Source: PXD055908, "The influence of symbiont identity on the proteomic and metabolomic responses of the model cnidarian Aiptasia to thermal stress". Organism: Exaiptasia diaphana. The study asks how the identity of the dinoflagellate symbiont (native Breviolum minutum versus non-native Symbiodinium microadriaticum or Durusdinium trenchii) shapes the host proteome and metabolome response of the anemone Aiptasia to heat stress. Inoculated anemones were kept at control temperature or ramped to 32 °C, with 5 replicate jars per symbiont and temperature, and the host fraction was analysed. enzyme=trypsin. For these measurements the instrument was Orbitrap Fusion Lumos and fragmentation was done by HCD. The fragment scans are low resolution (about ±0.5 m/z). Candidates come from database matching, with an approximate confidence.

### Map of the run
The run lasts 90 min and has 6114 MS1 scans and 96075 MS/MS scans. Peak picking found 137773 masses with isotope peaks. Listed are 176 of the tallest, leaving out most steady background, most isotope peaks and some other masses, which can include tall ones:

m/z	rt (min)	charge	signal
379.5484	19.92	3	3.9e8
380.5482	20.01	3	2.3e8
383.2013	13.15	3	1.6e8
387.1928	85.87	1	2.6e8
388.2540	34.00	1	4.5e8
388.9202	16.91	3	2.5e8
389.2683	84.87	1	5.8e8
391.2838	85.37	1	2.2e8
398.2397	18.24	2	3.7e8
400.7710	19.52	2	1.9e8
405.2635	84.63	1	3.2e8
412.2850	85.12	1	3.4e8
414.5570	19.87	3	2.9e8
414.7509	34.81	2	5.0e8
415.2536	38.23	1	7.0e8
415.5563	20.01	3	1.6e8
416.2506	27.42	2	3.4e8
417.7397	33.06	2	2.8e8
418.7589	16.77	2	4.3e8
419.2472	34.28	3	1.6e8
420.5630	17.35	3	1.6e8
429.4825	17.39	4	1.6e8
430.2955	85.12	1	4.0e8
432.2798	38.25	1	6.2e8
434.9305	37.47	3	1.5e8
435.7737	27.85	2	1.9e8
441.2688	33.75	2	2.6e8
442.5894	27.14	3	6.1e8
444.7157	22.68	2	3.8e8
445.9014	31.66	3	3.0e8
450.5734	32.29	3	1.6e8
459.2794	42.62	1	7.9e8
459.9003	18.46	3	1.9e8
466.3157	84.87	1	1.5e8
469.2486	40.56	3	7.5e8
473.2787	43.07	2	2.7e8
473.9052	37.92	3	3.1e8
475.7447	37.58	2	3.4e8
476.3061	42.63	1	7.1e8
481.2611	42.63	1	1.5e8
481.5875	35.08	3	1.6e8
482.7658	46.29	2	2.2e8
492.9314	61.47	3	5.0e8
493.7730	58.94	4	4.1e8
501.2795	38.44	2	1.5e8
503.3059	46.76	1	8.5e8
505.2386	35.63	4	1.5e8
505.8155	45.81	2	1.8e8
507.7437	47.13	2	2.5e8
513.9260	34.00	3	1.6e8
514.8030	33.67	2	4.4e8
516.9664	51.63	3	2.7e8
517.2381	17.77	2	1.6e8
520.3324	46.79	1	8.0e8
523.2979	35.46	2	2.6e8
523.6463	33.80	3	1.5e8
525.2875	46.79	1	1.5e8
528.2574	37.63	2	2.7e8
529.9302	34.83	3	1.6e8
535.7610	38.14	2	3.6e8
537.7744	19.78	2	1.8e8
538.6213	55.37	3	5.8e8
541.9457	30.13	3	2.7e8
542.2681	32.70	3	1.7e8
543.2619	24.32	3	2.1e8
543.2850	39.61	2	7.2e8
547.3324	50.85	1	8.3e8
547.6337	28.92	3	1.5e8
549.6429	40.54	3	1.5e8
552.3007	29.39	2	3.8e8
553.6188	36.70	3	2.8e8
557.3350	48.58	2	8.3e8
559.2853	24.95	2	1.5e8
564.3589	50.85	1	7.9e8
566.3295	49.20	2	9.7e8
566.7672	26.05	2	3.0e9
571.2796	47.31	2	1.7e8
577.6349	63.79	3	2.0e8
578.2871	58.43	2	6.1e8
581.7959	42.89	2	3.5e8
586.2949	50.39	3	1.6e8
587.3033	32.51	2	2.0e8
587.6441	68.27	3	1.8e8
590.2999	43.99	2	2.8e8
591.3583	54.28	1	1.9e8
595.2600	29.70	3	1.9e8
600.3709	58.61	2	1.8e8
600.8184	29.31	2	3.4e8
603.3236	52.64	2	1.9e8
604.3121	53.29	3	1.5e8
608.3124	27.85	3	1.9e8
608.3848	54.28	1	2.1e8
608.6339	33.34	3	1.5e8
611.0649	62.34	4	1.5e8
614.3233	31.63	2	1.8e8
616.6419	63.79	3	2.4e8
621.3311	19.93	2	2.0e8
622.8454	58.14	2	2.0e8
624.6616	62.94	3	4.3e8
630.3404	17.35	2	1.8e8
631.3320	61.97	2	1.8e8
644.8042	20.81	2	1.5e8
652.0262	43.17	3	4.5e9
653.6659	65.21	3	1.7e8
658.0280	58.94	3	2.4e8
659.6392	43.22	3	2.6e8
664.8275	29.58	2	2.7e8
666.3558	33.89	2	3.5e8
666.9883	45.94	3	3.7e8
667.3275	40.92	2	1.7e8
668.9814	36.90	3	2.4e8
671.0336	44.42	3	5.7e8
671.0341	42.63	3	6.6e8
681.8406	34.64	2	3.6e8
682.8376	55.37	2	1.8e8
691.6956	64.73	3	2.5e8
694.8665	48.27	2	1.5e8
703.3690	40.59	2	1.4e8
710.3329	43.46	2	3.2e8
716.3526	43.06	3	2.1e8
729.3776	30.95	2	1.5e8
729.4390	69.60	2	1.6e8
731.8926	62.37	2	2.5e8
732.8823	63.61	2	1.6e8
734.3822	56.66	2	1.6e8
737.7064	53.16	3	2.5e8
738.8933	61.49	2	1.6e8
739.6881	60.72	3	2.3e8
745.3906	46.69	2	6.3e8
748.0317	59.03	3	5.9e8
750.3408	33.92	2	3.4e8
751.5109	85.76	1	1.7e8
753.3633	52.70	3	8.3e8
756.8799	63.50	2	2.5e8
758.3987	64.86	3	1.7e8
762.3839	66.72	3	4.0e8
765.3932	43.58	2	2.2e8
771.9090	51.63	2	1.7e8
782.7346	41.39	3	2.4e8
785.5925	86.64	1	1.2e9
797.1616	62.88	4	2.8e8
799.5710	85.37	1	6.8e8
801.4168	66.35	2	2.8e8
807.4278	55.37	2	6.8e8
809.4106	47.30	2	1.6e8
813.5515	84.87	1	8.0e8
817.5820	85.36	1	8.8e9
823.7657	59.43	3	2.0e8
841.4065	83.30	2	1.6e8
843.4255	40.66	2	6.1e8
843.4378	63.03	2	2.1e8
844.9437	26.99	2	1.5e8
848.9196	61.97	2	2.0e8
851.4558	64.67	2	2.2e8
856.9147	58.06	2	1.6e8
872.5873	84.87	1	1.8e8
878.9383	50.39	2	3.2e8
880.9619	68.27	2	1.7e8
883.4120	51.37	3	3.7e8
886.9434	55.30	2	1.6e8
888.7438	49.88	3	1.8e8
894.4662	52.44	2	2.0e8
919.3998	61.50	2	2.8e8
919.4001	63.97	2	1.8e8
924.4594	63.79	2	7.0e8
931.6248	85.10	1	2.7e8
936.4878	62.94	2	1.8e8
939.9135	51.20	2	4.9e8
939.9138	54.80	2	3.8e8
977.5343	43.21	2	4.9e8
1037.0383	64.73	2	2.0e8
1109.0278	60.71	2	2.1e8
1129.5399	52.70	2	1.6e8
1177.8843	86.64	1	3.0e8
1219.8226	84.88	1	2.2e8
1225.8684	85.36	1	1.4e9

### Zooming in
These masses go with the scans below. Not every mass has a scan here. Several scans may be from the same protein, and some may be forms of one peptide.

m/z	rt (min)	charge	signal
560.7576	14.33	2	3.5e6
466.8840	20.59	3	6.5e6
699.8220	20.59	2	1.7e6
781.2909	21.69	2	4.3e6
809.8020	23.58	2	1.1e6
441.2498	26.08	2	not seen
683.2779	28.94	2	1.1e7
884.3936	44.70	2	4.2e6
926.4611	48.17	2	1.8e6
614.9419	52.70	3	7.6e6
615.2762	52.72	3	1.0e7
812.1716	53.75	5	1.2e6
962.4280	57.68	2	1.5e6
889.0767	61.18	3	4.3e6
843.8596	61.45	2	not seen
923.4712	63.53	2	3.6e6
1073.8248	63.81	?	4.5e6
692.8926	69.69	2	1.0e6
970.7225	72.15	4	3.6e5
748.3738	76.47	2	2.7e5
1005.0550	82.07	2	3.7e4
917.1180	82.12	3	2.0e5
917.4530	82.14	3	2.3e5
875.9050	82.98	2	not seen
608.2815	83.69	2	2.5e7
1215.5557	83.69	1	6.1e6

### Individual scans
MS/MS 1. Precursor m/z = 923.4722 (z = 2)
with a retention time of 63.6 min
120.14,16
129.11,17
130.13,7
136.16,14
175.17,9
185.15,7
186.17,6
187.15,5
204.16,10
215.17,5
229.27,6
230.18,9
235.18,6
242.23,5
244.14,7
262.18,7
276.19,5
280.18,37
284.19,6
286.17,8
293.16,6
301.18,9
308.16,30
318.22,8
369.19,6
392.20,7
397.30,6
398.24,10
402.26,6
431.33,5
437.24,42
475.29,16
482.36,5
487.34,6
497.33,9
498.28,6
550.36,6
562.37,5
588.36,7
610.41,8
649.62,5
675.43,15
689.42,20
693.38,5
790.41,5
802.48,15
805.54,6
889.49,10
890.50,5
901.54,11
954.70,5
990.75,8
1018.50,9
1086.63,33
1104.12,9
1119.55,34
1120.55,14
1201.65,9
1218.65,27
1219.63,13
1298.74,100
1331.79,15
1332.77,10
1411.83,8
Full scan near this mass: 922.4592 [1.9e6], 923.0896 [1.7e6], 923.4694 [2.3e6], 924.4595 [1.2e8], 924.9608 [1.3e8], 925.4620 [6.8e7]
Potential peptides:
#1 TQDGLLVTEVDLNLC[Carbamidomethyl]R (confidence 0.99)
Marked peaks: 1119.55 = y9 | 1218.65 = y10 | 1331.79 = y11 | 675.43 = y5 | 1120.55 = y9 isotope | 1219.63 = y10 isotope | 889.49 = y7 | 1332.77 = y11 isotope | 1018.50 = y8 | 497.33 = b5-H2O | 1201.65 = y10-NH3 | 175.17 = y1 | 230.18 = b2 | 318.22 = y2-NH3 | 610.41 = b6-H2O | 487.34 = a5 | 402.26 = b4 | 431.33 = y3-NH3 | 890.50 = y7 isotope | 562.37 = y4 | 790.41 = y6

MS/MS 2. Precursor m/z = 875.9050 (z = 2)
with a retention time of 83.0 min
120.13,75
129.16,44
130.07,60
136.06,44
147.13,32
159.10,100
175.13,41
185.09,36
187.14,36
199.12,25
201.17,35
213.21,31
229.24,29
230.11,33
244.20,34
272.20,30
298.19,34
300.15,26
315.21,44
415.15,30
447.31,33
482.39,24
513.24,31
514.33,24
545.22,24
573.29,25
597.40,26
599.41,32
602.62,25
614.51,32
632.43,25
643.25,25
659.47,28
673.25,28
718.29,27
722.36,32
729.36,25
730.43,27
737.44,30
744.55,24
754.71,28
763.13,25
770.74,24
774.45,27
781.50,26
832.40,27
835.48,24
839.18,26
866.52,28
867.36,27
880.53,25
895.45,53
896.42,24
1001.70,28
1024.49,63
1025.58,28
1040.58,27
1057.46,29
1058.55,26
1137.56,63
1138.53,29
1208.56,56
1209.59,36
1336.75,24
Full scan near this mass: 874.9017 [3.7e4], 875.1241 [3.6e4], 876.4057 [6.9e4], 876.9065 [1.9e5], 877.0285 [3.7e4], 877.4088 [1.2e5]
Potential peptides:
#1 DLWQALENFTNEDR (confidence 0.99)
Marked peaks: 159.10 = imm(W) | 120.13 = imm(F) | 1024.49 = y8 | 1137.56 = y9 | 1208.56 = y10 | 895.45 = y7 | 175.13 = y1 | 1209.59 = y10 isotope | 201.17 = a2 | 415.15 = b3 | 229.24 = b2 | 1138.53 = y9 isotope | 1025.58 = y8 isotope | 781.50 = y6 | 597.40 = b5-NH3 | 896.42 = y7 isotope | 1336.75 = y11

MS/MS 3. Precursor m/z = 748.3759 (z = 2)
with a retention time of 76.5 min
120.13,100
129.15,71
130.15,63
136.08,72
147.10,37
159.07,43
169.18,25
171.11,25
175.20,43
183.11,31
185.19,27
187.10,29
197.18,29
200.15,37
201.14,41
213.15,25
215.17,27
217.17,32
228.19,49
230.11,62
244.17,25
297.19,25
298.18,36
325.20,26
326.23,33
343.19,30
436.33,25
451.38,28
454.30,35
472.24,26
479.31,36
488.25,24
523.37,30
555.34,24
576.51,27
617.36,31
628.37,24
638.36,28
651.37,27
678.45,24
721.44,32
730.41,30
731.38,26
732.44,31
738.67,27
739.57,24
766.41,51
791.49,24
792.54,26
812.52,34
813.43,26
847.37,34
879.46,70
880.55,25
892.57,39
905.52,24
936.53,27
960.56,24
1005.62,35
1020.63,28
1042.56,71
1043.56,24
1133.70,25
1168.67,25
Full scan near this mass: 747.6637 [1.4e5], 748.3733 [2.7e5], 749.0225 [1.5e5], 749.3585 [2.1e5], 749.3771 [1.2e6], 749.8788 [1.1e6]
Potential peptides:
#1 [Gln->pyro-Glu]-QITQYLQDFASAK (confidence 0.99)
Marked peaks: 120.13 = imm(F) | 136.08 = imm(Y) | 1042.56 = y9 | 129.15 = y1-H2O | 879.46 = y8 | 766.41 = y7 | 147.10 = y1 | 200.15 = y2-H2O | 298.18 = a3 | 454.30 = b4 | 326.23 = b3 | 617.36 = b5 | 523.37 = y5 | 730.41 = b6 | 197.18 = a2 | 638.36 = y6 | 880.55 = y8 isotope | 436.33 = b4-H2O | 1043.56 = y9 isotope

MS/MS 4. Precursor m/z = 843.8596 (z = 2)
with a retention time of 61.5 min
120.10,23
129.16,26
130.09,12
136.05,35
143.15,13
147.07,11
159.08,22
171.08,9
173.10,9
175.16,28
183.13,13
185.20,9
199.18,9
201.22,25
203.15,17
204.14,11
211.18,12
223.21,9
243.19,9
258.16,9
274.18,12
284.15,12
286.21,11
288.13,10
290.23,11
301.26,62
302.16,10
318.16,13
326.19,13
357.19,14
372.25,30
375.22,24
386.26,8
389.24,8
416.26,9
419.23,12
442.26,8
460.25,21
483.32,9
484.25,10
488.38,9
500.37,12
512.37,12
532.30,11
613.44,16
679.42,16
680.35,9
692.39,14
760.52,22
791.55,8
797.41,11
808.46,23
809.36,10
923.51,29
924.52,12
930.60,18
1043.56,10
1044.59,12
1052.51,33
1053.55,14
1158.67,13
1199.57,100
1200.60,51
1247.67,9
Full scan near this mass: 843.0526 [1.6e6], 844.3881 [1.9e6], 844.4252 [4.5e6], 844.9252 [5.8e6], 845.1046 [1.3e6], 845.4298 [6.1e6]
Potential peptides:
#1 SDDGIFEDEFIEDR (confidence 0.99)
Marked peaks: 1199.57 = y9 | 1200.60 = y9 isotope | 1052.51 = y8 | 923.51 = y7 | 175.16 = y1 or a2 | 375.22 = b4 | 120.10 = imm(F) | 808.46 = y6 | 460.25 = a5 | 203.15 = b2 | 679.42 = y5 | 1053.55 = y8 isotope | 357.19 = b4-H2O | 318.16 = b3 | 419.23 = y3 | 924.52 = y7 isotope | 532.30 = y4 | 290.23 = y2 | 809.36 = y6 isotope | 185.20 = b2-H2O | 488.38 = b5 | 680.35 = y5 isotope

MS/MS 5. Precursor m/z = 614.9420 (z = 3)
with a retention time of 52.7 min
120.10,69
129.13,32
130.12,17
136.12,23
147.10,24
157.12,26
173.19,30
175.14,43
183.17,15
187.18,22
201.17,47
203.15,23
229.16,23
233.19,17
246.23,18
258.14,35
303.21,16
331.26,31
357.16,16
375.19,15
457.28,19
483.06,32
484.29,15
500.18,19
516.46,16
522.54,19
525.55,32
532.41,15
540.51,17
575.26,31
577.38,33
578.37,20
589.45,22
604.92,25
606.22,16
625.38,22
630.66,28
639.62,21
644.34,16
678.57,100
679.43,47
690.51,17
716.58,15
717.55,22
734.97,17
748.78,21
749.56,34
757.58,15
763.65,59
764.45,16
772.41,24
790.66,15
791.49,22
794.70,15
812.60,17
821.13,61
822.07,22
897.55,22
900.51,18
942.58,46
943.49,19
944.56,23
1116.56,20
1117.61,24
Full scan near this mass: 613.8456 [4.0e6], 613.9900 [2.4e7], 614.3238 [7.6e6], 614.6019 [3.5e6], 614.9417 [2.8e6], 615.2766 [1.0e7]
Relative to scan 4, this peptide measures about 156.10 Da heavier. Recurring here: that scan's b2 and b4. Shifted by that mass: scan 4's y3 to 575.26 (y4 here).
Potential peptides:
#1 SDDGIFEDEFIEDRR (confidence 0.99)
Marked peaks: 678.57 = y10++ | 120.10 = imm(F) | 821.13 = y13++ | 763.65 = y12++ | 175.14 = y1 | 483.06 = y7++ | 331.26 = y2 | 575.26 = y4 | 157.12 = y1-H2O | 604.92 = y9++ | 203.15 = b2 | 734.97 = y11++ | 690.51 = b12-H2O++ | 540.51 = y8++ | 357.16 = b4-H2O | 375.19 = b4

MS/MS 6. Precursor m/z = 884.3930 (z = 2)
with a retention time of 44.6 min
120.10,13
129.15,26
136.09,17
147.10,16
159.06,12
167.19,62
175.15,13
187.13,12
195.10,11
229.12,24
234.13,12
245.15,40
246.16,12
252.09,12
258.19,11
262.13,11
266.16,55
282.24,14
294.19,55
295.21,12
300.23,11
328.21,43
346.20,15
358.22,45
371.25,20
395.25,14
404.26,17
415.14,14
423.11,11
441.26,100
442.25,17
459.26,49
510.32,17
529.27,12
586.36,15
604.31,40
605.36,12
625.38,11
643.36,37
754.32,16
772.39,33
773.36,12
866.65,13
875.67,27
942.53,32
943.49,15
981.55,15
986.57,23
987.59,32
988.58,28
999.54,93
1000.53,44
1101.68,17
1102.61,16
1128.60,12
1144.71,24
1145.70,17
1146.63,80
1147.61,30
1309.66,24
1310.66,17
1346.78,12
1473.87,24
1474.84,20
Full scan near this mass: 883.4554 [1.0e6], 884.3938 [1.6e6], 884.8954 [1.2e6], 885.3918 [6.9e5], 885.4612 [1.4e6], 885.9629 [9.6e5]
Potential peptides:
#1 [Acetyl]-ADETYFGGIEGGGTHSK (confidence 0.99)
Marked peaks: 441.26 = b4-H2O | 999.54 = y11 | 1146.63 = y12 | 459.26 = b4 | 358.22 = b3 | 1000.53 = y11 isotope | 604.31 = b5-H2O | 643.36 = y7 | 772.39 = y8 | 942.53 = y10 | 1147.61 = y12 isotope | 875.67 = parent-H2O++ | 129.15 = y1-H2O | 1309.66 = y13 | 229.12 = b2 | 371.25 = y3 | 1310.66 = y13 isotope | 442.25 = b4-H2O isotope | 136.09 = imm(Y) | 147.10 = y1 | 586.36 = y6 | 981.55 = y11-H2O | 943.49 = y10 isotope | 120.10 = imm(F) | 605.36 = b5-H2O isotope | 234.13 = y2 | 1128.60 = y12-H2O | 529.27 = y5 | 773.36 = y8 isotope | 625.38 = y7-H2O

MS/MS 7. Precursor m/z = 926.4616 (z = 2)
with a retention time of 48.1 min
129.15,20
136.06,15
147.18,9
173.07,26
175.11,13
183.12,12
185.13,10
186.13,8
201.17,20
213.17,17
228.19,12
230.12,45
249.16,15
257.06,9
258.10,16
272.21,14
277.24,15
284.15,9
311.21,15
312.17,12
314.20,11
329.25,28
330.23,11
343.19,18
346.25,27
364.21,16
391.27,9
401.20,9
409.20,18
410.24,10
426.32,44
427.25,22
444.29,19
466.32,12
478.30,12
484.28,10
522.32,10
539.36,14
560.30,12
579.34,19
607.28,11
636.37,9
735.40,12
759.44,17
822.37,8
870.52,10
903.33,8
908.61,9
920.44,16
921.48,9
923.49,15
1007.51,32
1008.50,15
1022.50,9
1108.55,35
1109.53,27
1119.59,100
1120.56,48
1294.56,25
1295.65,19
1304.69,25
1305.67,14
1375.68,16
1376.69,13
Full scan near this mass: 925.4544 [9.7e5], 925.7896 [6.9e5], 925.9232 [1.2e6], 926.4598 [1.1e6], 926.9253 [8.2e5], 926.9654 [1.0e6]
Potential peptides:
#1 IYSIAGQPVTQDEFQR (confidence 0.99)
Marked peaks: 1119.59 = y9 | 1120.56 = y9 isotope | 346.25 = b3-H2O | 1304.69 = y11 | 579.34 = y4 | 364.21 = b3 | 1375.68 = y12 | 923.49 = y7 | 249.16 = a2 | 277.24 = b2 | 136.06 = imm(Y) | 1305.67 = y11 isotope | 175.11 = y1 | 1376.69 = y12 isotope | 560.30 = y9++ | 1022.50 = y8 | 822.37 = y6

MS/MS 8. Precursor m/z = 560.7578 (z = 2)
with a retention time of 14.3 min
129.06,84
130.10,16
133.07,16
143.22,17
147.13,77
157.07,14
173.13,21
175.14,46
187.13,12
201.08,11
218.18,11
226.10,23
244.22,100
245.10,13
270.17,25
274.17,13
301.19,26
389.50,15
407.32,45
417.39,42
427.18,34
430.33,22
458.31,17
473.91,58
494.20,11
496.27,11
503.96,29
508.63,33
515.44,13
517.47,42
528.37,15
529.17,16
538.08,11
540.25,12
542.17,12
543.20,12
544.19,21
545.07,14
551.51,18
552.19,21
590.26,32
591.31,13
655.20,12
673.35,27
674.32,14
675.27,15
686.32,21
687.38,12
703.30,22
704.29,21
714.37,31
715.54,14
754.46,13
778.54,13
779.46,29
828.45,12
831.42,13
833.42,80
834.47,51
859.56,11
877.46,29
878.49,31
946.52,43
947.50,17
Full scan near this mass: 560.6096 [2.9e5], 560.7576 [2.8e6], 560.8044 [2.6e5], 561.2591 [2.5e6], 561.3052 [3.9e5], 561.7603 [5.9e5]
Potential peptides:
#1 SSLC[Carbamidomethyl]EHYPK (confidence 0.99)
Marked peaks: 244.22 = y2 | 129.06 = y1-H2O | 833.42 = y6 | 147.13 = y1 or a2 | 473.91 = y7++ | 834.47 = y6 isotope | 175.14 = b2 | 407.32 = y3 | 946.52 = y7 | 517.47 = y8++ | 417.39 = y6++ | 714.37 = b6 | 877.46 = b7 | 673.35 = y5 | 270.17 = b3-H2O | 430.33 = b4-H2O or b7-H2O++ | 686.32 = a6 | 947.50 = y7 isotope | 715.54 = b6 isotope | 157.07 = b2-H2O | 674.32 = y5 isotope

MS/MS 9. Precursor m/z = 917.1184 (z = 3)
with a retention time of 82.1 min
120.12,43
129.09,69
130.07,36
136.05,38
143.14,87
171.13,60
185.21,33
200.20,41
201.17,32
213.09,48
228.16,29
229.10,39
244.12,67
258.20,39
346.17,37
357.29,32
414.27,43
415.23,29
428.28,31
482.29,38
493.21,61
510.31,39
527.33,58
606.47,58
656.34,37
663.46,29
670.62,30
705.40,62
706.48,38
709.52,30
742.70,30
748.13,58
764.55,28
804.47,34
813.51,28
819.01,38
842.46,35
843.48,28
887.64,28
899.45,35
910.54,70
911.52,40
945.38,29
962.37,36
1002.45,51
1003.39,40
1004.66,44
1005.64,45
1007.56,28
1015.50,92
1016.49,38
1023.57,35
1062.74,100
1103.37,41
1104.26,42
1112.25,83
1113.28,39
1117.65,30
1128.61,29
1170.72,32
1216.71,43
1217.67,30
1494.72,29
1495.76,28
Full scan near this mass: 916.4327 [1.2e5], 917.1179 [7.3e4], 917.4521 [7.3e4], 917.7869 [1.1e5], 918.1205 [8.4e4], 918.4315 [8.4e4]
Potential peptides:
#1 AVENIVDSSLNIYDTLC[Carbamidomethyl]HVIGSSSR (confidence 0.99)
Marked peaks: 1062.74 = y19++ | 143.14 = a2 | 1112.25 = y20++ | 705.40 = y7 | 493.21 = y5 | 171.13 = b2 | 606.47 = y6 | 527.33 = b5 | 748.13 = y13++ | 1002.45 = y9 | 414.27 = b4 | 1216.71 = y11 | 1003.39 = y9 isotope | 136.05 = imm(Y) | 842.46 = y8 | 804.47 = y14++ | 1217.67 = y11 isotope | 670.62 = y18+++ | 945.38 = b17-H2O++ | 1494.72 = y13 | 1495.76 = y13 isotope | 887.64 = y24-H2O+++ or a9

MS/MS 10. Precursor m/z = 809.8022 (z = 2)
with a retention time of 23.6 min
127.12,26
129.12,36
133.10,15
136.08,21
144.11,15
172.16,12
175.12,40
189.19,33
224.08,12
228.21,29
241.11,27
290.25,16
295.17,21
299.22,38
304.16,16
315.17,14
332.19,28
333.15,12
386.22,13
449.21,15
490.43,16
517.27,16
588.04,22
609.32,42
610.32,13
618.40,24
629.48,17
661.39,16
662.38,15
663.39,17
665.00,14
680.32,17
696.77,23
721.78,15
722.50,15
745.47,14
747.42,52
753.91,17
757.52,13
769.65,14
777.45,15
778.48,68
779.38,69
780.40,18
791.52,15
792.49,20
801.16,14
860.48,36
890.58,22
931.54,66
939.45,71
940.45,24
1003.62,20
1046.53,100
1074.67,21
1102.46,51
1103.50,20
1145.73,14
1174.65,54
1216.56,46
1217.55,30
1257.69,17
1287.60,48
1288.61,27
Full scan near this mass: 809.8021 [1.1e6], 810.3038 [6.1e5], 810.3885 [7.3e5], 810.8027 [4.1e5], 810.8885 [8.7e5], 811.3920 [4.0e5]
Potential peptides:
#1 [Carbamidomethyl]-NC[Carbamidomethyl]ANYC[Carbamidomethyl]GIC[Carbamidomethyl]NC[Carbamidomethyl]R (confidence 0.80)
Marked peaks: 939.45 = y7 | 779.38 = y6 | 1102.46 = y8 | 1287.60 = y10 | 1216.56 = y9 | 609.32 = y4 | 175.12 = y1 | 1217.55 = y9 isotope | 332.19 = b2 | 1288.61 = y10 isotope | 940.45 = y7 isotope | 136.08 = imm(Y) | 1103.50 = y8 isotope | 780.40 = y6 isotope | 680.32 = b5 | 663.39 = b5-NH3 | 304.16 = a2 | 517.27 = b4 | 722.50 = y5 | 144.11 = a1 | 449.21 = y3 | 801.16 = parent-H2O++ | 315.17 = b2-NH3 | 386.22 = b3-NH3 | 610.32 = y4 isotope | 172.16 = b1

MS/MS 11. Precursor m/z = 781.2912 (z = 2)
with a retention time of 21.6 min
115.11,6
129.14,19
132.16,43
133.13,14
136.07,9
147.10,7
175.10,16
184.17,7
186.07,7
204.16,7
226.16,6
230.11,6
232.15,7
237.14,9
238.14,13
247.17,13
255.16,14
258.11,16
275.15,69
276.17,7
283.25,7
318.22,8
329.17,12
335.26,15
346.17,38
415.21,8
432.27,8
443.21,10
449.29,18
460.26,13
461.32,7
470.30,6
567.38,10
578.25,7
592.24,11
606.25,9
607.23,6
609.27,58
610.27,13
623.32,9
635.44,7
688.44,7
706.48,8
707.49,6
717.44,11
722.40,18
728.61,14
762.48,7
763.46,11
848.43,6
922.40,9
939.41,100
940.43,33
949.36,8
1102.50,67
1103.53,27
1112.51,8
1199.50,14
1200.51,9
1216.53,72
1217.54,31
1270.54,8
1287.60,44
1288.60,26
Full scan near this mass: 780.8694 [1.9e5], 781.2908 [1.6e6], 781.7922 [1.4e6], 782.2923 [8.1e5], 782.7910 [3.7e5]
Potential peptides:
#1 NC[Carbamidomethyl]ANYC[Carbamidomethyl]GIC[Carbamidomethyl]NC[Carbamidomethyl]R (confidence 0.99)
Marked peaks: 939.41 = y7 | 1216.53 = y9 | 275.15 = b2 | 1102.50 = y8 | 609.27 = y4 | 1287.60 = y10 | 346.17 = b3 | 940.43 = y7 isotope | 1217.54 = y9 isotope | 1103.53 = y8 isotope | 1288.60 = y10 isotope | 722.40 = y5 | 449.29 = y3 | 258.11 = b2-NH3 | 175.10 = y1 | 335.26 = y2 | 1199.50 = y9-NH3 or a10 | 460.26 = b4 | 610.27 = y4 isotope | 247.17 = a2 | 329.17 = b3-NH3 | 592.24 = y4-NH3 | 443.21 = b4-NH3 | 623.32 = b5 | 922.40 = y7-NH3 | 136.07 = imm(Y) | 606.25 = b5-NH3 | 432.27 = a4 or y3-NH3 | 1270.54 = y10-NH3 | 762.48 = y6-NH3 | 470.30 = y7++

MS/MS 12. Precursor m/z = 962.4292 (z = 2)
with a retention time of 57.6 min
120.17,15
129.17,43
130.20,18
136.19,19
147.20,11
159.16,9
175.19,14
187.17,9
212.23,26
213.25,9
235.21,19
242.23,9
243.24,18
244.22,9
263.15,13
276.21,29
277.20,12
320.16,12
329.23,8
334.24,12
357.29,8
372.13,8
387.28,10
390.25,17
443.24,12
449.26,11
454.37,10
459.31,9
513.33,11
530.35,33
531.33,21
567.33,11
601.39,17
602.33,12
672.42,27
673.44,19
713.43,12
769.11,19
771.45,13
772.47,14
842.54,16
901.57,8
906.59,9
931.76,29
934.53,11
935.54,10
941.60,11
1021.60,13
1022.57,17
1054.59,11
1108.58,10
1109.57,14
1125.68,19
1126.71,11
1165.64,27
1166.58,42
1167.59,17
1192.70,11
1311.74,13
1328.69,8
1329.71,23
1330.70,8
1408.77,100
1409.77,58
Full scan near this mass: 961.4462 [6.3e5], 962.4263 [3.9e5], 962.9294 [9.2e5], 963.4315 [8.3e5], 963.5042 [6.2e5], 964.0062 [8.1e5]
Potential peptides:
#1 DFGEFYGSSYVAAPNGSR (confidence 0.99)
Marked peaks: 530.35 = y5 | 1165.64 = y12 | 672.42 = y7 | 136.19 = imm(Y) | 235.21 = a2 | 601.39 = y6 | 120.17 = imm(F) | 175.19 = y1 | 1021.60 = y10 | 771.45 = y8 | 1311.74 = y13-NH3 | 263.15 = b2 | 320.16 = b3 | 513.33 = y5-NH3 | 934.53 = y9 | 449.26 = b4 | 1108.58 = y11 | 1328.69 = y13

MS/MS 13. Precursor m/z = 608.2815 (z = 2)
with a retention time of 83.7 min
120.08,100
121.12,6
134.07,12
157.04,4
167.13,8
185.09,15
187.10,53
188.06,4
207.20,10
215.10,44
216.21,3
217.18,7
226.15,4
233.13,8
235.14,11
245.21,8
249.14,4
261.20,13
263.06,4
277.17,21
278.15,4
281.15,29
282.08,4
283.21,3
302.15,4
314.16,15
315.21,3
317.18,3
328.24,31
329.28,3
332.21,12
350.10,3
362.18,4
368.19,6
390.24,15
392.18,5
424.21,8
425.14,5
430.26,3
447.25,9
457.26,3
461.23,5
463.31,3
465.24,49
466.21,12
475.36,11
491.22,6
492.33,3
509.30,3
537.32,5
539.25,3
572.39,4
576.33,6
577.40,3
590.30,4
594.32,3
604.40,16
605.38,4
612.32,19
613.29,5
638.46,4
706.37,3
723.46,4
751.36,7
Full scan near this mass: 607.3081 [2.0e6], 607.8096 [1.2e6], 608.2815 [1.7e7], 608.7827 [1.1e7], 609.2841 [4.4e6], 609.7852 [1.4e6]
Potential peptides:
#1 DVIFEFPSFD (confidence 0.99)
Marked peaks: 120.08 = imm(F) | 187.10 = a2 | 465.24 = y4 | 215.10 = b2 | 328.24 = b3 | 281.15 = y2 | 612.32 = y5 | 604.40 = b5 | 134.07 = y1 | 466.21 = y4 isotope | 475.36 = b4 | 447.25 = a4 or y4-H2O | 751.36 = b6 | 576.33 = a5 | 368.19 = y3 | 613.29 = y5 isotope | 605.38 = b5 isotope | 457.26 = b4-H2O | 594.32 = y5-H2O

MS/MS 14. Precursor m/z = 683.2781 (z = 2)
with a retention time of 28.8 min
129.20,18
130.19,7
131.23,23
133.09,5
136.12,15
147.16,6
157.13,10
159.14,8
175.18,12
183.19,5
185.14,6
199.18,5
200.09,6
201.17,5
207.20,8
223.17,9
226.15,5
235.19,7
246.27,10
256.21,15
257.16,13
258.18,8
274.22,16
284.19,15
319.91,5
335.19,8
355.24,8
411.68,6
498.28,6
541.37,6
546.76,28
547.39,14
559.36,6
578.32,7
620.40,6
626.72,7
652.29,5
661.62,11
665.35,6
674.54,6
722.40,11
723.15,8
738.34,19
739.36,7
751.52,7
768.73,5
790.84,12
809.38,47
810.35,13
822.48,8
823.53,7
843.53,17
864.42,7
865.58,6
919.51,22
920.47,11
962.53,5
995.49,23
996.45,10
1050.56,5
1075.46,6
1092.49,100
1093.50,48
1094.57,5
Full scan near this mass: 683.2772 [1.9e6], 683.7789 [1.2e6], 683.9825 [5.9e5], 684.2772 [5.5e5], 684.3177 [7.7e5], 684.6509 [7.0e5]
Potential peptides:
#1 IC[Carbamidomethyl]PWAC[Carbamidomethyl]NEC[Carbamidomethyl]R (confidence 0.99)
Marked peaks: 1092.49 = y8 | 1093.50 = y8 isotope | 809.38 = y6 | 546.76 = y8++ | 995.49 = y7 | 738.34 = y5 | 274.22 = b2 | 256.21 = b2-H2O | 810.35 = y6 isotope | 175.18 = y1 | 246.27 = a2 | 996.45 = y7 isotope | 157.13 = y1-H2O | 159.14 = imm(W) | 335.19 = y2 | 739.36 = y5 isotope | 578.32 = y4 | 626.72 = y9++ | 1075.46 = y8-NH3 | 498.28 = y7++

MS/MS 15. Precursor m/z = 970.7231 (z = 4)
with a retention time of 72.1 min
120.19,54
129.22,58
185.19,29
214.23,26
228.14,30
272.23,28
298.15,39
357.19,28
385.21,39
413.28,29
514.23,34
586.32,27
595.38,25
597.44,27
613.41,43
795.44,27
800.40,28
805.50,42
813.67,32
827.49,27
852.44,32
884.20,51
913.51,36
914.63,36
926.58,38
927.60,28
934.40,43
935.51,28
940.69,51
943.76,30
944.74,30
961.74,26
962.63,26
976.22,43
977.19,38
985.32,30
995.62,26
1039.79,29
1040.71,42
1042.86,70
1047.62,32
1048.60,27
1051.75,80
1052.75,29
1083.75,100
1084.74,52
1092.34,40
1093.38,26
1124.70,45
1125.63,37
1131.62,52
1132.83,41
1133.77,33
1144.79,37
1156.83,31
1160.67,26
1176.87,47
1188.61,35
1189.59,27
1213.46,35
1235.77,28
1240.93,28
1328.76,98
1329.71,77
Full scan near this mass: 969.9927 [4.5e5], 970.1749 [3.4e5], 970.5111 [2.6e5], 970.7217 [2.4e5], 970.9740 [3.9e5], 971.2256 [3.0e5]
Potential peptides:
#1 IVKPNGEAADEFEQSVSQAILELEM[Oxidation]NSDM[Oxidation]KQQLR (confidence 0.90)
Marked peaks: 1083.75 = y18++ | 120.19 = imm(F) | 940.69 = y15++ | 1176.87 = y20++ | 1124.70 = b11 | 976.22 = y16++ | 934.40 = y7 | 1125.63 = b11 isotope | 185.19 = a2 | 1039.79 = y17++ | 935.51 = y7 isotope | 1240.93 = y21++ | 827.49 = y13++ or y21+++ | 995.62 = b10

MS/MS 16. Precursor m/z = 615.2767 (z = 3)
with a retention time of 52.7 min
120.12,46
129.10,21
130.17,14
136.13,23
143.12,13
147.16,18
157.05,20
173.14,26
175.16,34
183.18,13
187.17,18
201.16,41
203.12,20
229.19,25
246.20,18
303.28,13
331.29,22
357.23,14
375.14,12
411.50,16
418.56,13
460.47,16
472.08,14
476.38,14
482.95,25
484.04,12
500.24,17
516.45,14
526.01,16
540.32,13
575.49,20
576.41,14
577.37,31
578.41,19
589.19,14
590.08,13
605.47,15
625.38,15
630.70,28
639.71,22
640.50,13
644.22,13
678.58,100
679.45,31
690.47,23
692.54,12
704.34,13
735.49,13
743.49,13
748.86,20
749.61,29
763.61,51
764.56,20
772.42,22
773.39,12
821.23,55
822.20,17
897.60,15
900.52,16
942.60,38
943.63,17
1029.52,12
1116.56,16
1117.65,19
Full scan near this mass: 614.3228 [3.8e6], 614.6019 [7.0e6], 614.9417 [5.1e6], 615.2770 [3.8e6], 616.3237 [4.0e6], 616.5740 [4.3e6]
Potential peptides:
#1 SDDGIFEDEFIEDRR picked at isotope +1 (confidence 0.99)
Marked peaks: 678.58 = y10++ | 821.23 = y13++ | 763.61 = y12++ | 120.12 = imm(F) | 175.16 = y1 | 482.95 = y7++ | 690.47 = b12-H2O++ | 331.29 = y2 | 575.49 = y4 | 203.12 = b2 | 540.32 = y8++ | 375.14 = b4

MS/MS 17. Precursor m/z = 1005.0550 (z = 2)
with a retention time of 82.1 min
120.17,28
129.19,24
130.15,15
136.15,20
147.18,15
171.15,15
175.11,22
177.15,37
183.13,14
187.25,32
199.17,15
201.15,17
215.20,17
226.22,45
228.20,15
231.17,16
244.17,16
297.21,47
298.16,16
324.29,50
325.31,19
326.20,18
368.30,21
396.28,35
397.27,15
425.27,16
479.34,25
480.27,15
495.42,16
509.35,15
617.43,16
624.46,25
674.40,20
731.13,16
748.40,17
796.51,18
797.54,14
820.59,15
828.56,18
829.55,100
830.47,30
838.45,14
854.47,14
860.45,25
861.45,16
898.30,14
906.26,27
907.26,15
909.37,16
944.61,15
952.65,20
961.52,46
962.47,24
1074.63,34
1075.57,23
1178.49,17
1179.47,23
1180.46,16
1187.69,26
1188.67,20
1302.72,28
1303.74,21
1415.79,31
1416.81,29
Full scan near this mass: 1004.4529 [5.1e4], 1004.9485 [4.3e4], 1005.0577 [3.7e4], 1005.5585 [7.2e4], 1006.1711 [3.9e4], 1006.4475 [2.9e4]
Potential peptides:
#1 VVPQAVLDLLTWQELER (confidence 0.99)
Marked peaks: 961.52 = y7 | 396.28 = a4 | 1074.63 = y8 | 1415.79 = y11 | 1416.81 = y11 isotope | 1302.72 = y10 | 906.26 = y15++ | 1187.69 = y9 | 860.45 = y6 | 962.47 = y7 isotope | 1075.57 = y8 isotope | 175.11 = y1 | 1303.74 = y10 isotope | 674.40 = y5 | 1188.67 = y9 isotope | 495.42 = b5 | 861.45 = y6 isotope | 199.17 = b2 | 171.15 = a2

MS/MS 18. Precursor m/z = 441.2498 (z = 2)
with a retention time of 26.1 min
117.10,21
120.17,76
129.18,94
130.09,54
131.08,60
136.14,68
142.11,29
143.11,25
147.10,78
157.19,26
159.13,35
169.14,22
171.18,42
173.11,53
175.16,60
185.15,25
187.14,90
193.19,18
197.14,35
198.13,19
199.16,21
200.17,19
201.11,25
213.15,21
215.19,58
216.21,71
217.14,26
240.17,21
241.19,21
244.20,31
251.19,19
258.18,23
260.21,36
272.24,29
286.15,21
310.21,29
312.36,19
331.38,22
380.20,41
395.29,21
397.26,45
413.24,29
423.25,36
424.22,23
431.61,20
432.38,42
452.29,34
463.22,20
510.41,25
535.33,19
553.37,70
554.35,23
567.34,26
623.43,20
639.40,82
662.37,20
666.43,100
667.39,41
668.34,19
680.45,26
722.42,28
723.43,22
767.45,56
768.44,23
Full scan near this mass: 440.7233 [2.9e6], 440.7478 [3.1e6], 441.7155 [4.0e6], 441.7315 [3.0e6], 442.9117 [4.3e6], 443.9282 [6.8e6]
Potential peptides: unidentified

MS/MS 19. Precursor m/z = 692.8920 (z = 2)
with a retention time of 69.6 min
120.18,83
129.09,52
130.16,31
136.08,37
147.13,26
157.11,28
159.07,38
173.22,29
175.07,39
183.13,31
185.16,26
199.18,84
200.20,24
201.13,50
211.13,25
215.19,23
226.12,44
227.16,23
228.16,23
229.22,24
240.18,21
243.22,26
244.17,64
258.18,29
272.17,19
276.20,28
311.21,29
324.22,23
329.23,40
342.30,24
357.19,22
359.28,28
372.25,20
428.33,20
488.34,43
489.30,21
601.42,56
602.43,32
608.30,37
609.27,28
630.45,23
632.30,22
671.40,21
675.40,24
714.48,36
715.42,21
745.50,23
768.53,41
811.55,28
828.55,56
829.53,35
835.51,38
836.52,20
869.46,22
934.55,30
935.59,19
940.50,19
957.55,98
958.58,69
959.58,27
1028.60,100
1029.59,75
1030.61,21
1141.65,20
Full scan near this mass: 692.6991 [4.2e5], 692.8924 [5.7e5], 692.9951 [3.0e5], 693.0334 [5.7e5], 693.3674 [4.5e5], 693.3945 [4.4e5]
Potential peptides:
#1 VGSLAENLLEALR (confidence 0.99)
Marked peaks: 1028.60 = y9 | 957.55 = y8 | 1029.59 = y9 isotope | 958.58 = y8 isotope | 244.17 = b3 | 828.55 = y7 | 601.42 = y5 | 129.09 = a2 | 226.12 = b3-H2O | 488.34 = y4 | 329.23 = a4 | 175.07 = y1 | 714.48 = y6 | 829.53 = y7 isotope | 157.11 = b2 | 359.28 = y3 | 811.55 = y7-NH3 | 342.30 = y3-NH3 | 357.19 = b4 | 671.40 = b7 | 715.42 = y6 isotope | 428.33 = b5 | 1141.65 = y10 | 940.50 = y8-NH3

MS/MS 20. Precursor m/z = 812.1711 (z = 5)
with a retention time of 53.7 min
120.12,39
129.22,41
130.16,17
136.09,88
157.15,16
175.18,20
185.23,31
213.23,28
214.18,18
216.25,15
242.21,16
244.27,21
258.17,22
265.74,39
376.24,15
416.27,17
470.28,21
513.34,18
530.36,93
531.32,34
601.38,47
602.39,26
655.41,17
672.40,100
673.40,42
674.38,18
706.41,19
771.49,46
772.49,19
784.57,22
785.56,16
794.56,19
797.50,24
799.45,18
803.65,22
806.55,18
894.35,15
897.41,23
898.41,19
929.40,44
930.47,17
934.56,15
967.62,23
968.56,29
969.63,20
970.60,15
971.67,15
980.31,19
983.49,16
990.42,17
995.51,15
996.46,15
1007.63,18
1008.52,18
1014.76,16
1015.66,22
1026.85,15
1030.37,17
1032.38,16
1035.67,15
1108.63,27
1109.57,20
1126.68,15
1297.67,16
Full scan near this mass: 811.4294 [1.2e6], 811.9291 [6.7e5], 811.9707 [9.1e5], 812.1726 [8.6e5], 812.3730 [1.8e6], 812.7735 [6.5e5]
Potential peptides:
#1 VGTETFENEFTSGDGKPAHKDFGEFYGSSYVAAPNGSR picked at isotope +1 (confidence 0.85)
Marked peaks: 672.40 = y7 | 530.36 = y5 | 136.09 = imm(Y) | 601.38 = y6 | 771.49 = y8 | 673.40 = y7 isotope | 129.22 = a2 | 265.74 = y5++ | 120.12 = imm(F) | 531.32 = y5 isotope | 1108.63 = y11 | 258.17 = b3 | 470.28 = b5-H2O | 175.18 = y1 | 1109.57 = y11 isotope | 772.49 = y8 isotope | 1007.63 = b9 | 513.34 = y5-NH3 | 990.42 = b9-NH3 | 416.27 = y4-NH3 | 655.41 = y7-NH3 | 157.15 = b2 | 934.56 = y9 | 1026.85 = y19++

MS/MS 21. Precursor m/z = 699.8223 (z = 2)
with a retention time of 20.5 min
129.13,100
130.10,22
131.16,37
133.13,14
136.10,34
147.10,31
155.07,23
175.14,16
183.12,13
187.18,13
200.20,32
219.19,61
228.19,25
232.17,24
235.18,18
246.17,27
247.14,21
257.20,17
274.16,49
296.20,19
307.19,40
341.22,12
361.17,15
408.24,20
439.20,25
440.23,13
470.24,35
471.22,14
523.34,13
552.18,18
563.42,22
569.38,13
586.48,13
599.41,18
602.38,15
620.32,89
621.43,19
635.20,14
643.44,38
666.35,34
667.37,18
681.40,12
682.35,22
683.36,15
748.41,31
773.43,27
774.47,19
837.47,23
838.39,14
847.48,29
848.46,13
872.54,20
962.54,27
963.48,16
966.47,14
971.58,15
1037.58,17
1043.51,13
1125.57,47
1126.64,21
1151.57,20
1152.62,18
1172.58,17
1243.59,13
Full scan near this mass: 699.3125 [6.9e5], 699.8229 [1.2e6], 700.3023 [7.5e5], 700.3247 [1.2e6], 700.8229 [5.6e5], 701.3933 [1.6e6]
Potential peptides:
#1 LC[Carbamidomethyl]YDVKPDTC[Carbamidomethyl]K (confidence 0.99)
Marked peaks: 129.13 = y1-H2O | 620.32 = y5 | 274.16 = b2 | 1125.57 = y9 | 307.19 = y2 | 643.44 = y10++ | 136.10 = imm(Y) | 147.10 = y1 | 748.41 = y6 | 847.48 = y7 | 246.17 = a2 | 962.54 = y8 | 563.42 = y9++ | 1126.64 = y9 isotope | 408.24 = y3 | 621.43 = y5 isotope | 552.18 = b4 | 963.48 = y8 isotope | 523.34 = y4 | 848.46 = y7 isotope

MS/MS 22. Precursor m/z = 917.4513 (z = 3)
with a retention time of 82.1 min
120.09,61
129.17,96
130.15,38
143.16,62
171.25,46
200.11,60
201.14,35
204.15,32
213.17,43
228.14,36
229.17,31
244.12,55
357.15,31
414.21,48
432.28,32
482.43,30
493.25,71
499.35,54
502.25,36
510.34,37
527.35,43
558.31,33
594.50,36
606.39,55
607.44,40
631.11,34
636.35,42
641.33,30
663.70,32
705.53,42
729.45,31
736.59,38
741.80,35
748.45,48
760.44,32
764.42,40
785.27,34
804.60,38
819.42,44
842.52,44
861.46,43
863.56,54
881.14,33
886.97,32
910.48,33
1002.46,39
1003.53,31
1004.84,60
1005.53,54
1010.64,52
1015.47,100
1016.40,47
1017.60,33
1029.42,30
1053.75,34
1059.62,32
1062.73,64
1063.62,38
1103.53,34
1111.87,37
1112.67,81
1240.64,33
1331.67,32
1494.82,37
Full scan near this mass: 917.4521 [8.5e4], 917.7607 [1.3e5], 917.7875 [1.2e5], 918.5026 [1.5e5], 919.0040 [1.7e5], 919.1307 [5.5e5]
Potential peptides:
#1 AVENIVDSSLNIYDTLC[Carbamidomethyl]HVIGSSSR picked at isotope +1 (confidence 0.95)
Marked peaks: 493.25 = y5 | 1062.73 = y19++ | 143.16 = a2 | 606.39 = y6 | 414.21 = b4 | 171.25 = b2 | 842.52 = y8 | 527.35 = b5 | 861.46 = y15++ | 705.53 = y7 | 1002.46 = y9 | 804.60 = y14++ | 1494.82 = y13 | 1331.67 = y12 | 1003.53 = y9 isotope | 641.33 = y17+++

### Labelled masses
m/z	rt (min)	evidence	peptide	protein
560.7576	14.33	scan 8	SSLC[Carbamidomethyl]EHYPK	ShKT domain-containing protein (A0A913XNP8)
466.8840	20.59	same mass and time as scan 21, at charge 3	LC[Carbamidomethyl]YDVKPDTC[Carbamidomethyl]K	ShKT domain-containing protein (A0A913XNP8)
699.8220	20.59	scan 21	LC[Carbamidomethyl]YDVKPDTC[Carbamidomethyl]K	ShKT domain-containing protein (A0A913XNP8)
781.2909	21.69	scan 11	NC[Carbamidomethyl]ANYC[Carbamidomethyl]GIC[Carbamidomethyl]NC[Carbamidomethyl]R	ShKT domain-containing protein (A0A913XNP8)
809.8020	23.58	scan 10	[Carbamidomethyl]-NC[Carbamidomethyl]ANYC[Carbamidomethyl]GIC[Carbamidomethyl]NC[Carbamidomethyl]R (uncertain)	ShKT domain-containing protein (A0A913XNP8), if the peptide is right
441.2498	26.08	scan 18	unassigned	-
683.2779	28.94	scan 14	IC[Carbamidomethyl]PWAC[Carbamidomethyl]NEC[Carbamidomethyl]R	ShKT domain-containing protein (A0A913XNP8)
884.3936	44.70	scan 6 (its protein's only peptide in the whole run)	[Acetyl]-ADETYFGGIEGGGTHSK	N-acetyl-D-glucosamine kinase (A0A913Y0E0) (rests on one peptide)
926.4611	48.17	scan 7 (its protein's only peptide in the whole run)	IYSIAGQPVTQDEFQR	EF-hand domain-containing protein (A0A913XWV9) (rests on one peptide)
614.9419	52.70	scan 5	SDDGIFEDEFIEDRR	Sorting nexin-3 (A0A913XVQ6)
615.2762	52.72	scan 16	SDDGIFEDEFIEDRR picked at isotope +1	Sorting nexin-3 (A0A913XVQ6)
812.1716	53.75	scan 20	VGTETFENEFTSGDGKPAHKDFGEFYGSSYVAAPNGSR picked at isotope +1	Beta-ureidopropionase (A0A913YWW3)
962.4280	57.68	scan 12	DFGEFYGSSYVAAPNGSR	Beta-ureidopropionase (A0A913YWW3)
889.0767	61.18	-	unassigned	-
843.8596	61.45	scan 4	SDDGIFEDEFIEDR	Sorting nexin-3 (A0A913XVQ6)
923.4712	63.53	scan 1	TQDGLLVTEVDLNLC[Carbamidomethyl]R	Beta-ureidopropionase (A0A913YWW3)
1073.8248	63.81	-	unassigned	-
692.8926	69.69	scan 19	VGSLAENLLEALR	UBR-type domain-containing protein (A0A913YR09)
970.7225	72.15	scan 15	IVKPNGEAADEFEQSVSQAILELEM[Oxidation]NSDM[Oxidation]KQQLR	40S ribosomal protein S7 (A0A913X1W5)
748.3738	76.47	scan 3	[Gln->pyro-Glu]-QITQYLQDFASAK	UBR-type domain-containing protein (A0A913YR09)
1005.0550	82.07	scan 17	VVPQAVLDLLTWQELER	E3 ubiquitin-protein ligase HECTD3 (A0A913WYY9)
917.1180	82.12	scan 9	AVENIVDSSLNIYDTLC[Carbamidomethyl]HVIGSSSR	UBR-type domain-containing protein (A0A913YR09)
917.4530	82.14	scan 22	AVENIVDSSLNIYDTLC[Carbamidomethyl]HVIGSSSR picked at isotope +1	UBR-type domain-containing protein (A0A913YR09)
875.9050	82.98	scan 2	DLWQALENFTNEDR	E3 ubiquitin-protein ligase HECTD3 (A0A913WYY9)
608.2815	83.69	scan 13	DVIFEFPSFD	40S ribosomal protein S7 (A0A913X1W5)
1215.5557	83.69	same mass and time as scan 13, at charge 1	DVIFEFPSFD	40S ribosomal protein S7 (A0A913X1W5)

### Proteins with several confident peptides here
- Scans 1, 12 and 20: 3 peptides of Beta-ureidopropionase (A0A913YWW3). These scans cover residues 288-325 and 332-347 of its 384 residues.
- Scans 2 and 17: 2 peptides of E3 ubiquitin-protein ligase HECTD3 (A0A913WYY9). These scans cover residues 705-721 and 753-766 of its 841 residues.
- Scans 3, 9, 19 and 22: 3 peptides of UBR-type domain-containing protein (A0A913YR09). These scans cover residues 301-325, 2579-2591 and 4638-4650 of its 5062 residues.
- Scans 4, 5 and 16: 2 peptides of Sorting nexin-3 (A0A913XVQ6). These scans cover residues 109-123 of its 166 residues.
- Scans 8, 11, 14 and 21: 4 peptides of ShKT domain-containing protein (A0A913XNP8). These scans cover residues 98-106, 123-134, 160-170 and 188-197 of its 279 residues. Scan 10 may belong here too.
- Scans 13 and 15: 2 peptides of 40S ribosomal protein S7 (A0A913X1W5). These scans cover residues 23-56 and 197-206 of its 206 residues.